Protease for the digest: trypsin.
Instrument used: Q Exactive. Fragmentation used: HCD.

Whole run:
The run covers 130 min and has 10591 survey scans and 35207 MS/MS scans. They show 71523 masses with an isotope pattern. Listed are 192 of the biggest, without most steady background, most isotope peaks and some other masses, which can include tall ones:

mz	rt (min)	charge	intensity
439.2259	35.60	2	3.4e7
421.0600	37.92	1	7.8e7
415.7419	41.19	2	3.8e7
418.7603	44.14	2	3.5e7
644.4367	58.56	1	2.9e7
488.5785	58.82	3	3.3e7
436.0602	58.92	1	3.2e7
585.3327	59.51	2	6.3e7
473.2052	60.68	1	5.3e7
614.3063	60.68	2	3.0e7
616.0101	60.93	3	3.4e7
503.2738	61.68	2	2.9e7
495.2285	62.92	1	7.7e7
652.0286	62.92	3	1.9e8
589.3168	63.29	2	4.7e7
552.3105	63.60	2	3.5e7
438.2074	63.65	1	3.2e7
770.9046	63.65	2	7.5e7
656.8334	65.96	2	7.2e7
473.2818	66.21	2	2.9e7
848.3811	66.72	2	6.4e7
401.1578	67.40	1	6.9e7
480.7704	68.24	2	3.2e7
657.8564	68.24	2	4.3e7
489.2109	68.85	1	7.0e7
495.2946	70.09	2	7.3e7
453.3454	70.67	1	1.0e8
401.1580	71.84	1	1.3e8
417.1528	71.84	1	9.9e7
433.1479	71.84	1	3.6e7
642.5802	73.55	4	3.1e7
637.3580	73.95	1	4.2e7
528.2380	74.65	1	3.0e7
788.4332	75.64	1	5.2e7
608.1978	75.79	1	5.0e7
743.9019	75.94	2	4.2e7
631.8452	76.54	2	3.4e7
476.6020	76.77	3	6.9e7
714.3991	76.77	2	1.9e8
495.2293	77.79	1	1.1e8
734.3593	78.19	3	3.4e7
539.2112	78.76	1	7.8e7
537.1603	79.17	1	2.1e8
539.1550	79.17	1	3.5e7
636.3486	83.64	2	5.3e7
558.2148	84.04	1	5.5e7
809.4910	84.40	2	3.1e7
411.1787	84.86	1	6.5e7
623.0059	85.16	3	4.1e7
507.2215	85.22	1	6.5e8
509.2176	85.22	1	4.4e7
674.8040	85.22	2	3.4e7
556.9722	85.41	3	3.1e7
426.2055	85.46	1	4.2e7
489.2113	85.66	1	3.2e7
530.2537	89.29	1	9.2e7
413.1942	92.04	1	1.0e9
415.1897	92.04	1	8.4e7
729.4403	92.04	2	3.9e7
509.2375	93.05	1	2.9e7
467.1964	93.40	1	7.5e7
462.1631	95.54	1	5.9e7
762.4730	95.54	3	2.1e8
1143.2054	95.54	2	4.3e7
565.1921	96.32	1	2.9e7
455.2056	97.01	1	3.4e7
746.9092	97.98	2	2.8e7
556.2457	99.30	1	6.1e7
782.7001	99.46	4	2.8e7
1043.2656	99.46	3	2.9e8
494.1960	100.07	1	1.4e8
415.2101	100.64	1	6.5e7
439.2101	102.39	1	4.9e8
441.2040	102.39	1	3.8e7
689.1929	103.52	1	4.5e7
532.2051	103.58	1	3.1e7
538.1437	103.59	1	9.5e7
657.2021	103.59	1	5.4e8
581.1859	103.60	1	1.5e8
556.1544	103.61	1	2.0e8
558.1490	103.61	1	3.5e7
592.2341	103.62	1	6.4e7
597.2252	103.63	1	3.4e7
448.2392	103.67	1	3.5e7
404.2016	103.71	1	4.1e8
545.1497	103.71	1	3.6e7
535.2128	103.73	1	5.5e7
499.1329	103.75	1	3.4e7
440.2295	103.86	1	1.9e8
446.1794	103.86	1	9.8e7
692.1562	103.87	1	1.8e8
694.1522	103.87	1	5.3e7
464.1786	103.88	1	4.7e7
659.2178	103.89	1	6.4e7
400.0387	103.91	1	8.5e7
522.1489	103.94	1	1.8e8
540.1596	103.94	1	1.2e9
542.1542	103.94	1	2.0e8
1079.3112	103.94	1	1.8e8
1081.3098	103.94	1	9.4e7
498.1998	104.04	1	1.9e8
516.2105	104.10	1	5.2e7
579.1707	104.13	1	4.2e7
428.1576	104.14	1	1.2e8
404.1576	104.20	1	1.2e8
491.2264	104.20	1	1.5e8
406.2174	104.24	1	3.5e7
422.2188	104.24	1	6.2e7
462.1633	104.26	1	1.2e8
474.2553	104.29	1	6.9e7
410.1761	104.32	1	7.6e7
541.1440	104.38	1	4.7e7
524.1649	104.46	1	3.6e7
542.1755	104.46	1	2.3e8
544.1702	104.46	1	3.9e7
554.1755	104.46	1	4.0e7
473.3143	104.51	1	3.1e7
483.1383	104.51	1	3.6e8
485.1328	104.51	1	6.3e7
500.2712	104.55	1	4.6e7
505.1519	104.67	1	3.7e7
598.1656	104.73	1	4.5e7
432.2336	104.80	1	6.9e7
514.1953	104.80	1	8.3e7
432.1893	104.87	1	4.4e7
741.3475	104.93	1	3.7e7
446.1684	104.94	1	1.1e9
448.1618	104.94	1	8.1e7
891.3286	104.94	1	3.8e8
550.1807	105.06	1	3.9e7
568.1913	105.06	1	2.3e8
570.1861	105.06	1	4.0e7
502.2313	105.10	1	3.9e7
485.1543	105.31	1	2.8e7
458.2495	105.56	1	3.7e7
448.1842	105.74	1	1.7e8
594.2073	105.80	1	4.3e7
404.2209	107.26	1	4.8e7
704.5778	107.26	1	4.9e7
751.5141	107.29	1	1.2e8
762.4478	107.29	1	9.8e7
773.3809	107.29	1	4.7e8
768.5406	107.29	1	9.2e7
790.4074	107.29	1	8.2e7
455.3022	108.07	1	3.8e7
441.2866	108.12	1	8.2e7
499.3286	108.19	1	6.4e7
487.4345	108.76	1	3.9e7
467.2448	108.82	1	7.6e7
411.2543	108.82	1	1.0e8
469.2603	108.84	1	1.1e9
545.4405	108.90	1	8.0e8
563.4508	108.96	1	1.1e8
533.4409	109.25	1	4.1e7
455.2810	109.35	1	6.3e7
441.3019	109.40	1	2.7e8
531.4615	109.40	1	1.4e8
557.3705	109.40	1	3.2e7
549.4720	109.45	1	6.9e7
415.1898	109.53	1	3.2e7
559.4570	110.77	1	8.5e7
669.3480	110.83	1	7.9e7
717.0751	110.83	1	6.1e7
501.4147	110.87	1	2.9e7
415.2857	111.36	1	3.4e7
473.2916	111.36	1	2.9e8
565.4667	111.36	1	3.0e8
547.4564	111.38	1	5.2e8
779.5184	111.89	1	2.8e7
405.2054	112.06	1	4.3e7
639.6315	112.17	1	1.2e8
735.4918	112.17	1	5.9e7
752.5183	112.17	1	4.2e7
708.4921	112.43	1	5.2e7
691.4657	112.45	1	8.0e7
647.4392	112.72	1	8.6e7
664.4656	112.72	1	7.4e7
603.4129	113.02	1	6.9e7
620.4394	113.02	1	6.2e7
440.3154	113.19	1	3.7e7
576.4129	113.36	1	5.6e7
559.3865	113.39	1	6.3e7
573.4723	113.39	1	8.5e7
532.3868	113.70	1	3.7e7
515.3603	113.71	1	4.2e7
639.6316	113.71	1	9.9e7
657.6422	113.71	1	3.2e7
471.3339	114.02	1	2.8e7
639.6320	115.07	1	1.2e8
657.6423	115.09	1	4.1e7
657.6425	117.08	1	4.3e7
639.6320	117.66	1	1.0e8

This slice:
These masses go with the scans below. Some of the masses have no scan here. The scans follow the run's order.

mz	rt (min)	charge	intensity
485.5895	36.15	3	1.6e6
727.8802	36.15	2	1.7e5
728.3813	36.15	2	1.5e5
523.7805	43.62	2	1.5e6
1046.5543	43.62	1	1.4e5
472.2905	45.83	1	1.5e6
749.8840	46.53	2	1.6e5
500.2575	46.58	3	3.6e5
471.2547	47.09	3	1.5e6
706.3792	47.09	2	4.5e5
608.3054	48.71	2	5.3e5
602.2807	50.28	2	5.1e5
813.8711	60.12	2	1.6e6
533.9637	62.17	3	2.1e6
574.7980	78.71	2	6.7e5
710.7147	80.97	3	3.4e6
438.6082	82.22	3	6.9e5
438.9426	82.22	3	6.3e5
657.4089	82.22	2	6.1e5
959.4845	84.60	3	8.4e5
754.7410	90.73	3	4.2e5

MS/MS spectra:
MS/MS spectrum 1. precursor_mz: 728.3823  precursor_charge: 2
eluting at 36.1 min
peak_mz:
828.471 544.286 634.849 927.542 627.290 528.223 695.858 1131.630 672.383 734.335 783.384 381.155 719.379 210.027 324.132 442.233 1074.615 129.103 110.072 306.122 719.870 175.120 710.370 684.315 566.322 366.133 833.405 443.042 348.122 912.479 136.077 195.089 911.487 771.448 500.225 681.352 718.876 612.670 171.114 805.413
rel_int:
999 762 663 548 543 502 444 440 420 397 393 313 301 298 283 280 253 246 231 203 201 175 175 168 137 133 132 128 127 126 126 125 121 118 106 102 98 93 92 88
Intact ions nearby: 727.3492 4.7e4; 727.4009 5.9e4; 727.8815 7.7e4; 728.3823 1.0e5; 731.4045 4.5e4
Annotation: y1 +R 175.120, y5 544.286, y6 +K 672.383, y7 +V 771.448, y8 +G 828.471, y9 +V 927.542, y10 +F 1074.615, y11 +G 1131.630, y11^2 566.322, y12^2 +H 634.849, b3 +GEH 324.132, b4 +G 381.155, b5 +F 528.223, b6 +V 627.290, b7 +G 684.315, b8 +V 783.384, b9 +K 911.487, b3-H2O 306.122, a5 500.225, precursor-H2O^2 718.876, internal-HG 195.089, H immonium 110.072, precursor-H2O^2 iso1 719.379
Sequence: GEHGFVGVKPGTNR picked at isotope +1, probability 99%

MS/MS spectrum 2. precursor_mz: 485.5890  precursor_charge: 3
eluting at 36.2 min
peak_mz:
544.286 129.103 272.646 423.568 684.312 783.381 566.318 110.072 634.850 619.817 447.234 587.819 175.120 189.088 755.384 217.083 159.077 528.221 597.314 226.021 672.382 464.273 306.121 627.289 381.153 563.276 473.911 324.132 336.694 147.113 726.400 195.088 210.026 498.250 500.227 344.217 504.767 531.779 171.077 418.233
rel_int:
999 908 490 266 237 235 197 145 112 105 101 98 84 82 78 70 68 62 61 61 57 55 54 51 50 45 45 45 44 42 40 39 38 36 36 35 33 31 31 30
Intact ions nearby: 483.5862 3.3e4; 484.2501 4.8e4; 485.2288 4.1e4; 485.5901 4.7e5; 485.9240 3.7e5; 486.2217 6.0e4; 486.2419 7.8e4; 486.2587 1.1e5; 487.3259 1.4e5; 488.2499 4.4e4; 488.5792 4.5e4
Annotation: y1 +R 175.120, y4 +GTN 447.234, y5 +P 544.286, y5^2 272.646, y6 +K 672.382, y6^2 336.694, y9^2 +VGV 464.273, y11^2 +GF 566.318, y12^2 +H 634.850, y12^3 423.568, b3 +GEH 324.132, b4 +G 381.153, b5 +F 528.221, b6 +V 627.289, b7 +G 684.312, b8 +V 783.381, b10^2 +KP 504.767, b3-H2O 306.121, a2 159.077, a5 500.227, a8 755.384, internal-HG 195.088, H immonium 110.072
Sequence: GEHGFVGVKPGTNR, probability 99%

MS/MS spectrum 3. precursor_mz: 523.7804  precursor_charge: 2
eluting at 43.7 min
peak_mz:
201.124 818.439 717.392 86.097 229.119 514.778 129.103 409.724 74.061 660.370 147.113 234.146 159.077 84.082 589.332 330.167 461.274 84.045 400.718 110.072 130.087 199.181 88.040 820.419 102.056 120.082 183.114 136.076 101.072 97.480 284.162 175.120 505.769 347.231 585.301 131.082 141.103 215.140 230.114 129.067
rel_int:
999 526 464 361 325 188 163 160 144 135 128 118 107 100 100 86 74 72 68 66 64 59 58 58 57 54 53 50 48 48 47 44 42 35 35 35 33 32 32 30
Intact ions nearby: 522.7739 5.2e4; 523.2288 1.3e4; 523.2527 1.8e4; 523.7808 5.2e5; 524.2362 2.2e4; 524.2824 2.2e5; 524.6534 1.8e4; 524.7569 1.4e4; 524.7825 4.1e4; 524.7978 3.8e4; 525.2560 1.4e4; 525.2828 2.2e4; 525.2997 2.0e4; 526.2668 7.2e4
Annotation: y1 +K 147.113, y2 +S 234.146, y3 +L 347.231, y4 +N 461.274, y5 +Q 589.332, y6 +A 660.370, y7 +G 717.392, y8 +T 818.439, y8^2 409.724, b2 +DL 229.119, b3 +T 330.167, y1-H2O 129.103, y1-NH3 130.087, y8-H2O^2 400.718, a1 88.040, a2 201.124, precursor-H2O^2 514.778, internal-GA 129.067, internal-TG-CO 131.082, internal-TG 159.077, internal-LT 215.140, internal-TGA 230.114, T immonium 74.061, Q-NH3 immonium 84.045, K-NH3 immonium 84.082, L/I immonium 86.097, Q immonium 101.072
Sequence: DLTGAQNLSK, probability 99%

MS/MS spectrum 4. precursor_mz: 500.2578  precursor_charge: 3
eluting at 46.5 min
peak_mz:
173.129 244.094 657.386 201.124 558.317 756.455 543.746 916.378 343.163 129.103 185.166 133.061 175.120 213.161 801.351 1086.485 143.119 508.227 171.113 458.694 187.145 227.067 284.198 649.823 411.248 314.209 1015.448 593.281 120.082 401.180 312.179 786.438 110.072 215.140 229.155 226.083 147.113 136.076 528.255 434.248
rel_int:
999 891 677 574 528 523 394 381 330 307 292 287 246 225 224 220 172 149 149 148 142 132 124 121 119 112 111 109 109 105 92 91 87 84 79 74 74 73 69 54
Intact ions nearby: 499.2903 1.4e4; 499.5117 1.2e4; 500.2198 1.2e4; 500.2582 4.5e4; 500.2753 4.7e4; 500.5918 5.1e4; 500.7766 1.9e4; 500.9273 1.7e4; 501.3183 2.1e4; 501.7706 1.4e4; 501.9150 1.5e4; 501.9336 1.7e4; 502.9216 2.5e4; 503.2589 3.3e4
Annotation: y1 +R 175.120, y4 +HSE 528.255, y7 +GSE 801.351, y7^2 401.180, y8 +D 916.378, y8^2 458.694, y9 +V 1015.448, y9^2 508.227, y10 +A 1086.485, y10^2 543.746, y11^2 +V 593.281, y12^2 +L 649.823, b2 +TV 201.124, b3 +L 314.209, a2 173.129, internal-VA-CO 143.119, internal-VA 171.113, internal-VL-CO 185.166, internal-VL 213.161, internal-LVA 284.198, internal-AVDG 343.163, H immonium 110.072
Sequence: TVLVAVDGSEHSER, probability 99%

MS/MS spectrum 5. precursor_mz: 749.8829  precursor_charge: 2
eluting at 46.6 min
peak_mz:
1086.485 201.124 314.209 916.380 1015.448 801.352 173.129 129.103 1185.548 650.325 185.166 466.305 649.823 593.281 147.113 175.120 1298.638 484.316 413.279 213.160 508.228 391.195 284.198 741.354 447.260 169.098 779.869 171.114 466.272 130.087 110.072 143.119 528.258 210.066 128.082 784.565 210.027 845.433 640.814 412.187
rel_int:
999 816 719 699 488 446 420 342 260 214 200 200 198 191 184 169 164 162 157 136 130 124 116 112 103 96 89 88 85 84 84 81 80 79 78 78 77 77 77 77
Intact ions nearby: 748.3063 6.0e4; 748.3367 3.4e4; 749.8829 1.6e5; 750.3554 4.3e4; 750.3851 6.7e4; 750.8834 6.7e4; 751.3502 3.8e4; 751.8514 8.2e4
Same neutral mass as scan 4, in a different charge state and at about the same time. The peaks in common include scan 4's y4, y7, y8, y9, y9^2, y10, y11^2 and y12^2.
Annotation: y1 +R 175.120, y3 +SE 391.195, y4 +H 528.258, y7 +GSE 801.352, y8 +D 916.380, y9 +V 1015.448, y9^2 508.228, y10 +A 1086.485, y11 +V 1185.548, y11^2 593.281, y12 +L 1298.638, y12^2 649.823, b2 +TV 201.124, b3 +L 314.209, b4 +V 413.279, b5 +A 484.316, y12-H2O^2 640.814, b5-H2O 466.305, a2 173.129, internal-VA-CO 143.119, internal-VA 171.114, internal-VL-CO 185.166, internal-VL 213.160, internal-LVA 284.198, H immonium 110.072, y12^2 iso1 650.325
Sequence: TVLVAVDGSEHSER, probability 99%

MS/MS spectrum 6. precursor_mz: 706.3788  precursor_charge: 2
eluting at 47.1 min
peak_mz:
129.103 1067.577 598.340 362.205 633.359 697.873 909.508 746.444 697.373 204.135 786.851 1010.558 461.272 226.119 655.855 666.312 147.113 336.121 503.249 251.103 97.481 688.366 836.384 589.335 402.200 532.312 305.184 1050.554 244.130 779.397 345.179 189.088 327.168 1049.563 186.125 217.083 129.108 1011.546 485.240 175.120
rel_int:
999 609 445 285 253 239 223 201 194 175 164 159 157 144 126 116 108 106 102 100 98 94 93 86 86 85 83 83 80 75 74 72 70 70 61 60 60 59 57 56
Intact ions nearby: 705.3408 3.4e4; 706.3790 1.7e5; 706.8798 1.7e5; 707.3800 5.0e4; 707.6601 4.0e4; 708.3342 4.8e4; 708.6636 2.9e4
Annotation: y1 +K 147.113, y2 +G 204.135, y3 +T 305.184, y4 +G 362.205, y5 +V 461.272, y6 +A 532.312, y7 +T 633.359, y8 +L 746.444, y9 +Y 909.508, y10 +T 1010.558, y11 +G 1067.577, y12^2 +K 598.340, y13^2 +D 655.855, b2 +TD 217.083, b3 +K 345.179, b4 +G 402.200, b5 +T 503.249, b6 +Y 666.312, b7 +L 779.397, b10 +TAV 1050.554, y1-H2O 129.103, y2-H2O 186.125, y11-H2O 1049.563, y12-H2O^2 589.335, b3-H2O 327.168, b5-H2O 485.240, a2 189.088, precursor-H2O^2 697.373, internal-DK 244.130, precursor-H2O^2 iso1 697.873
Sequence: TDKGTYLTAVGTGK, probability 99%

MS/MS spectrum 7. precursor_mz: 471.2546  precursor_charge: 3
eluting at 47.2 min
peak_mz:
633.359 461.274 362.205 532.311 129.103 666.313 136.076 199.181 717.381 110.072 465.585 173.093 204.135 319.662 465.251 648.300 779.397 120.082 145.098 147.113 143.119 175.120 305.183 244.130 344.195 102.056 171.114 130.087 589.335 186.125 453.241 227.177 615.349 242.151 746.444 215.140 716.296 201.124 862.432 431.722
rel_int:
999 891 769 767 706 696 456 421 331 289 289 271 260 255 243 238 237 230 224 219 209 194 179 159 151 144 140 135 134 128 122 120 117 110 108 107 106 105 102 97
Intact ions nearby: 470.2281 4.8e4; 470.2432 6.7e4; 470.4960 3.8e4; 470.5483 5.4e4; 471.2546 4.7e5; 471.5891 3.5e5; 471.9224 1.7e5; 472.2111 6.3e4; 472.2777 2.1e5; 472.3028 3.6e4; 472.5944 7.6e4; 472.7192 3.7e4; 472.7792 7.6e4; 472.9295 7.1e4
The same neutral mass as scan 6, in a different charge state and at about the same time. The peaks in common include that scan's y1, y2, y3, y4, y5, y6, y7 and y8.
Annotation: y1 +K 147.113, y2 +G 204.135, y3 +T 305.183, y4 +G 362.205, y5 +V 461.274, y6 +A 532.311, y7 +T 633.359, y8 +L 746.444, b3^2 +TDK 173.093, b6 +GTY 666.313, b7 +L 779.397, y1-H2O 129.103, y1-NH3 130.087, y2-H2O 186.125, y4-H2O 344.195, y7-H2O 615.349, y12-H2O^2 589.335, b6-H2O 648.300, b8-H2O 862.432, b8-H2O^2 431.722, precursor-H2O^3 465.251, internal-AV-CO 143.119, internal-AV 171.114, internal-LT 215.140, internal-DK 244.130, Y immonium 136.076, precursor-H2O^3 iso1 465.585
Sequence: TDKGTYLTAVGTGK, probability 99%

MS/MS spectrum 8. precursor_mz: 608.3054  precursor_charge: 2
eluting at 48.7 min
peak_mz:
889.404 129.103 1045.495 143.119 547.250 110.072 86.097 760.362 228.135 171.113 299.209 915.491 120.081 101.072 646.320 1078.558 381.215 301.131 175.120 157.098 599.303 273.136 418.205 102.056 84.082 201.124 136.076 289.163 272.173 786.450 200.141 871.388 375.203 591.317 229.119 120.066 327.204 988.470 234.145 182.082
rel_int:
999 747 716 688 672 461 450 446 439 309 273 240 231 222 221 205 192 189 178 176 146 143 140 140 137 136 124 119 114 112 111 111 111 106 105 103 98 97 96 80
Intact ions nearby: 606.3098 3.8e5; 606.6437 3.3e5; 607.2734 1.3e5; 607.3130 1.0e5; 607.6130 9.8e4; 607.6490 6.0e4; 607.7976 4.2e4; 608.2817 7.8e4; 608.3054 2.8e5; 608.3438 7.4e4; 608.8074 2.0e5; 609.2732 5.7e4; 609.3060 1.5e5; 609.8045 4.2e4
Annotation: y1 +R 175.120, y2 +N 289.163, y3 +E 418.205, y4 +E 547.250, y5 +V 646.320, y6 +N 760.362, y7 +E 889.404, y8 +V 988.470, y9 +G 1045.495, b2 +GI 171.113, b3 +G 228.135, b4 +V 327.204, y7-H2O 871.388, a2 143.119, a3 200.141, a4 299.209, precursor-H2O^2 599.303, internal-GV-CO 129.103, internal-GV 157.098, internal-VE-CO 201.124, internal-VE 229.119, L/I immonium 86.097, E immonium 102.056
Sequence: GIGVENVEENR, probability 99%

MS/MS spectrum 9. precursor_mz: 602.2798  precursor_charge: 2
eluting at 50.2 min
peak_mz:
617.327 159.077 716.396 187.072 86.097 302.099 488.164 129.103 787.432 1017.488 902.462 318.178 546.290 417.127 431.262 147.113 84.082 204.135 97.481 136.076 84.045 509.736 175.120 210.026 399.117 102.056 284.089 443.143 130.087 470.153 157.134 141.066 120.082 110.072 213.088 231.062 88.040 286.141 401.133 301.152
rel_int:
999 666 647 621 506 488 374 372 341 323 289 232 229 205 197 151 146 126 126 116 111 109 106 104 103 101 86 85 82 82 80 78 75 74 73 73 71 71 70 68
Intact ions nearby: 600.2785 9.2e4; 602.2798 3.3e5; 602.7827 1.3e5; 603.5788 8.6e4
Annotation: y1 +K 147.113, y2 +G 204.135, y3 +N 318.178, y4 +L 431.262, y5 +D 546.290, y6 +A 617.327, y7 +V 716.396, y8 +A 787.432, y9 +D 902.462, y10 +D 1017.488, b2 +DA 187.072, b3 +D 302.099, b4 +D 417.127, b5 +A 488.164, y1-H2O 129.103, y1-NH3 130.087, y3-NH3 301.152, b3-H2O 284.089, b4-H2O 399.117, b5-H2O 470.153, a1 88.040, a2 159.077, internal-DD 231.062, internal-DAV 286.141, K-NH3 immonium 84.082, L/I immonium 86.097
Sequence: DADDAVADLNGK, probability 99%

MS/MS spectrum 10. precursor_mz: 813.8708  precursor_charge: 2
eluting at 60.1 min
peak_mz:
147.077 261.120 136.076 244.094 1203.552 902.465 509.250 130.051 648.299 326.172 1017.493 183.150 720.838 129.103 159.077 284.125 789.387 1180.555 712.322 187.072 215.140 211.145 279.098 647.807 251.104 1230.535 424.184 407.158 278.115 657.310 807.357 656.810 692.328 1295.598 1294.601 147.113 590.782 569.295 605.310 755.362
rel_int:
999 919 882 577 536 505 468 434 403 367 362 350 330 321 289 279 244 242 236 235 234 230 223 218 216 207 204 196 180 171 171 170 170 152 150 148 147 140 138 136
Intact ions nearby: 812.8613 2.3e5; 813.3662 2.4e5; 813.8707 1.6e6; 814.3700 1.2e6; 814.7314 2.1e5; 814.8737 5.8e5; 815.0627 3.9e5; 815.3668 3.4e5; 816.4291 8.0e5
Annotation: y1 +Q 147.077, y2 +N 261.120, y3 +Y 424.184, y10 1230.535, y12^2 +PI 720.838, b2 +DA 187.072, b3 +P 284.125, b7 755.362, b11 1203.552, y1-NH3 130.051, y2-NH3 244.094, y3-NH3 407.158, y12-NH3^2 712.322, a2 159.077, internal-PI-CO 183.150, internal-PI 211.145, internal-DY-CO 251.104, internal-YN 278.115, internal-DY 279.098, internal-PID 326.172, internal-PIDKD 569.295, Y immonium 136.076
Sequence: DAPIDKDGYLDYNQ, probability 99%

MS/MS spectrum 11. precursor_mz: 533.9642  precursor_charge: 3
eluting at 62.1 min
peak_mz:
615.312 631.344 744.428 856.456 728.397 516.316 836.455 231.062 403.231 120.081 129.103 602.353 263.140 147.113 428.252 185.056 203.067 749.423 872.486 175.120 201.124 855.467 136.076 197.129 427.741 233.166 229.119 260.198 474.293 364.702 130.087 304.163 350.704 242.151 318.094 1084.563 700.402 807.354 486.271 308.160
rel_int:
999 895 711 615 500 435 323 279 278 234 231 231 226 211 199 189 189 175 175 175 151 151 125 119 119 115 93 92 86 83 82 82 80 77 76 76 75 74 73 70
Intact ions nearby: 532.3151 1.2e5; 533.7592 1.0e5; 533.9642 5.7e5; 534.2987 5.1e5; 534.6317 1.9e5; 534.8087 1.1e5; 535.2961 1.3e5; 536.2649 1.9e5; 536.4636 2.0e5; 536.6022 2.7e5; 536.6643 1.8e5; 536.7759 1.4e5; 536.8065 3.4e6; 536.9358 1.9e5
Annotation: y1 +R 175.120, y2 +E 304.163, y3 +V 403.231, y4 +I 516.316, y5 +D 631.344, y6 +I 744.428, y7 +Q 872.486, b4 486.271, b5 +E 615.312, b5^2 308.160, b6 +I 728.397, b6^2 364.702, b7 +Q 856.456, b9 +ID 1084.563, y7-NH3 855.467, y7-H2O^2 427.741, a6 700.402, internal-ID-CO 201.124, internal-ID 229.119, internal-IQ 242.151
Sequence: IRSEEIQIDIVER, probability 99%

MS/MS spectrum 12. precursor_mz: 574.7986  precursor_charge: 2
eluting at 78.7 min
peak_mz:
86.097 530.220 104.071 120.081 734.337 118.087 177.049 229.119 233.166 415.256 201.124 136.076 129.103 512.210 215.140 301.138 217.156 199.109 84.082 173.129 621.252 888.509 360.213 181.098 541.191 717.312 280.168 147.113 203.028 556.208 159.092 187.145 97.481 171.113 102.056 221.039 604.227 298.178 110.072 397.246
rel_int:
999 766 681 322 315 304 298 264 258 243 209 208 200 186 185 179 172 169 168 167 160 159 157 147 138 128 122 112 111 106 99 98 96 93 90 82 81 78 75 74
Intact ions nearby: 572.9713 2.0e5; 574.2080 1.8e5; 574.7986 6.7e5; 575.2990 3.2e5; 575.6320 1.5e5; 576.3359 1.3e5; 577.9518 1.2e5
Annotation: y1 +V 118.087, y2 +V 217.156, y4 +PT 415.256, b2 +LD 229.119, b5 +YDN 621.252, b6 +I 734.337, y4-H2O 397.246, b5-NH3 604.227, b6-NH3 717.312, a2 201.124, internal-PTV-H2O 280.168, internal-PTV 298.178, L/I immonium 86.097, Y immonium 136.076
Sequence: LDYDNIPTVV, probability 99%

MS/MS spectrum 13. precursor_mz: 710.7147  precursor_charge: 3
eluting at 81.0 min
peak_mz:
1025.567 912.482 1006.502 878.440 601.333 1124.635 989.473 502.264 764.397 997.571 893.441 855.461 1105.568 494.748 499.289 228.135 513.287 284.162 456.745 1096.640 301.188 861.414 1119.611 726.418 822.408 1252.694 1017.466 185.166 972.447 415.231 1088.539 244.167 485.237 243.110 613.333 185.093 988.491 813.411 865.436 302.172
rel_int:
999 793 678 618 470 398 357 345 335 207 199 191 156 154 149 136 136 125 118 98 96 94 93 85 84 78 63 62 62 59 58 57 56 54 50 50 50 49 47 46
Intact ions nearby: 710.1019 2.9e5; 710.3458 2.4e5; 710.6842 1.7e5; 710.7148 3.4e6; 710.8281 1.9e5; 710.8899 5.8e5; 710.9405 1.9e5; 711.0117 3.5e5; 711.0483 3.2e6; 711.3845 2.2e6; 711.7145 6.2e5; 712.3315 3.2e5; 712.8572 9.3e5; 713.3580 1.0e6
Annotation: y2 +PK 244.167, y3 +G 301.188, y4 +N 415.231, y5 +S 502.264, y6 +V 601.333, y7 +Y 764.397, y8 +N 878.440, y9 +Q 1006.502, y10 +V 1105.568, b5 613.333, b6 +L 726.418, b7 +E 855.461, b8 +G 912.482, b8^2 456.745, b9 +L 1025.567, b9^2 513.287, b10 +V 1124.635, b11 +Q 1252.694, y3-NH3 284.162, y5-NH3 485.237, y8-NH3 861.414, y9-H2O 988.491, y9-NH3 989.473, y9-H2O^2 494.748, y10-NH3 1088.539, a2 185.166, a9 997.571, a10 1096.640, internal-VQ 228.135, internal-QN 243.110
Sequence: VLRDELEGLVQNYVSNGPK, probability 99%

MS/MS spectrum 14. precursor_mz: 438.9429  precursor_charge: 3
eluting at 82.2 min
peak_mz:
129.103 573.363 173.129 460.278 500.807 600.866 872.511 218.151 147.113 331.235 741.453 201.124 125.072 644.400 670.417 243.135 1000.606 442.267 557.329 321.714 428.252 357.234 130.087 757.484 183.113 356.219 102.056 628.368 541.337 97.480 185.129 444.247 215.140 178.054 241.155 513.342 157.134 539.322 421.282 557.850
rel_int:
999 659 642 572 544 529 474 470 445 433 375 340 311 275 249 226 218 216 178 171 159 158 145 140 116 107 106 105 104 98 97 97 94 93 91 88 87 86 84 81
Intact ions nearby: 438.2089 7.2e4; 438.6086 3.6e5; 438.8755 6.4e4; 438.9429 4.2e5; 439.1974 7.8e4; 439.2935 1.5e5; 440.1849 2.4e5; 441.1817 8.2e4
Annotation: y1 +K 147.113, y2 +A 218.151, y3 +L 331.235, y4 +E 460.278, y5 +L 573.363, y6 +A 644.400, y7 +L 757.484, y8 +D 872.511, y9 +K 1000.606, y9^2 500.807, y11^2 +SI 600.866, b2 +LS 201.124, b5 +IKD 557.329, b6 +L 670.417, b7 +A 741.453, y1-H2O 129.103, y1-NH3 130.087, y4-H2O 442.267, b2-H2O 183.113, b5-H2O 539.322, a2 173.129, internal-LA-CO 157.134, internal-LA 185.129, internal-LE-CO 215.140, internal-LE 243.135, internal-LEL 356.219, internal-KDLA 428.252, internal-SIKD 444.247, E immonium 102.056
Sequence: LSIKDLALELAK picked at isotope +1, probability 99%

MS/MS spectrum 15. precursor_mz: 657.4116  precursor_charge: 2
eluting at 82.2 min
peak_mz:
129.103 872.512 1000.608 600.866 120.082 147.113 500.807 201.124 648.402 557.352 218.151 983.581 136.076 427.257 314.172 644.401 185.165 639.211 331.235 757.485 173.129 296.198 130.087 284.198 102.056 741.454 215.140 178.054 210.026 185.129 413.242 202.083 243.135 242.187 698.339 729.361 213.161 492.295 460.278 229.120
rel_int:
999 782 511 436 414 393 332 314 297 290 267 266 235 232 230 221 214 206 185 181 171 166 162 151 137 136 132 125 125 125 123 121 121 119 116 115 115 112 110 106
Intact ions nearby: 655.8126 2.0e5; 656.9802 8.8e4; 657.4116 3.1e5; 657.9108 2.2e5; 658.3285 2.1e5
Annotation: y1 +K 147.113, y2 +A 218.151, y3 +L 331.235, y4 +E 460.278, y6 +AL 644.401, y7 +L 757.485, y8 +D 872.512, y9 +K 1000.608, y9^2 500.807, y10^2 +I 557.352, y11^2 +S 600.866, b2 +LS 201.124, b7 741.454, b9 +LE 983.581, b9^2 492.295, y1-H2O 129.103, y1-NH3 130.087, b3-H2O 296.198, a2 173.129, precursor-H2O^2 648.402, internal-LA 185.129, internal-LE-CO 215.140, internal-DL 229.120, internal-IK 242.187, internal-LE 243.135, internal-ALE 314.172, internal-DLAL 413.242, internal-LALE 427.257, E immonium 102.056
Sequence: LSIKDLALELAK, probability 99%

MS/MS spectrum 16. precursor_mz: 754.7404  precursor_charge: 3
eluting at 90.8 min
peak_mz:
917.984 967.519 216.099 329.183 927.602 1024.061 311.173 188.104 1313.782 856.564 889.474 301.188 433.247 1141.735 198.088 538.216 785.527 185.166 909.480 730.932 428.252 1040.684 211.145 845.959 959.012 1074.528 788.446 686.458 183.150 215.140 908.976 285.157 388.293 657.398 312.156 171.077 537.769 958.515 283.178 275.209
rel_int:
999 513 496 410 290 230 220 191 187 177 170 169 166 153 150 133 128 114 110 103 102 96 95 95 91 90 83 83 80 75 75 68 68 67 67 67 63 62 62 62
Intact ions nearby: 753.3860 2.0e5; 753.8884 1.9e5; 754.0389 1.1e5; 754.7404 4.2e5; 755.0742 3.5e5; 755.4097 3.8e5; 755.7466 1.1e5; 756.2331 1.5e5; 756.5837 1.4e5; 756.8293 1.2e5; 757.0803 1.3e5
Annotation: y2 +KK 275.209, y3 +L 388.293, y6 +QGL 686.458, y7 +V 785.527, y8 +A 856.564, y9 +A 927.602, y10 +L 1040.684, y11 +T 1141.735, y13 +GD 1313.782, y13^2 657.398, y14^2 +F 730.932, y15^2 +D 788.446, y16^2 +D 845.959, y17^2 +S 889.474, y18^2 +G 917.984, y19^2 +V 967.519, y20^2 +L 1024.061, b2 +NT 216.099, b3 +L 329.183, b4 +V 428.252, y18-H2O^2 908.976, y18-NH3^2 909.480, y19-H2O^2 958.515, y19-NH3^2 959.012, b2-H2O 198.088, b3-H2O 311.173, b3-NH3 312.156, a2 188.104, a3 301.188, internal-TL 215.140, internal-VQG 285.157
Sequence: NTLVGSDDFGDTLAAVQGLLKK, probability 99%

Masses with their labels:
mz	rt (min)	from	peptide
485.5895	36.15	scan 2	GEHGFVGVKPGTNR
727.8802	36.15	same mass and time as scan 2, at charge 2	GEHGFVGVKPGTNR
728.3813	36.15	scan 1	GEHGFVGVKPGTNR picked at isotope +1
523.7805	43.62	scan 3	DLTGAQNLSK
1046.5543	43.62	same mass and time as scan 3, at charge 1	DLTGAQNLSK
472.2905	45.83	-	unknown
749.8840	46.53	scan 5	TVLVAVDGSEHSER
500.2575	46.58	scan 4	TVLVAVDGSEHSER
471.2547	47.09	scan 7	TDKGTYLTAVGTGK
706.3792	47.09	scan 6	TDKGTYLTAVGTGK
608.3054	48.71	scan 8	GIGVENVEENR
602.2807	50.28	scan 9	DADDAVADLNGK
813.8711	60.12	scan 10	DAPIDKDGYLDYNQ
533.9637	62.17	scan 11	IRSEEIQIDIVER
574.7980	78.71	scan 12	LDYDNIPTVV
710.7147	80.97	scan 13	VLRDELEGLVQNYVSNGPK
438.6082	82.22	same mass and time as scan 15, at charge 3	LSIKDLALELAK
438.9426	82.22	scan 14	LSIKDLALELAK picked at isotope +1
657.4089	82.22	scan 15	LSIKDLALELAK
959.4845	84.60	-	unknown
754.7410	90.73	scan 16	NTLVGSDDFGDTLAAVQGLLKK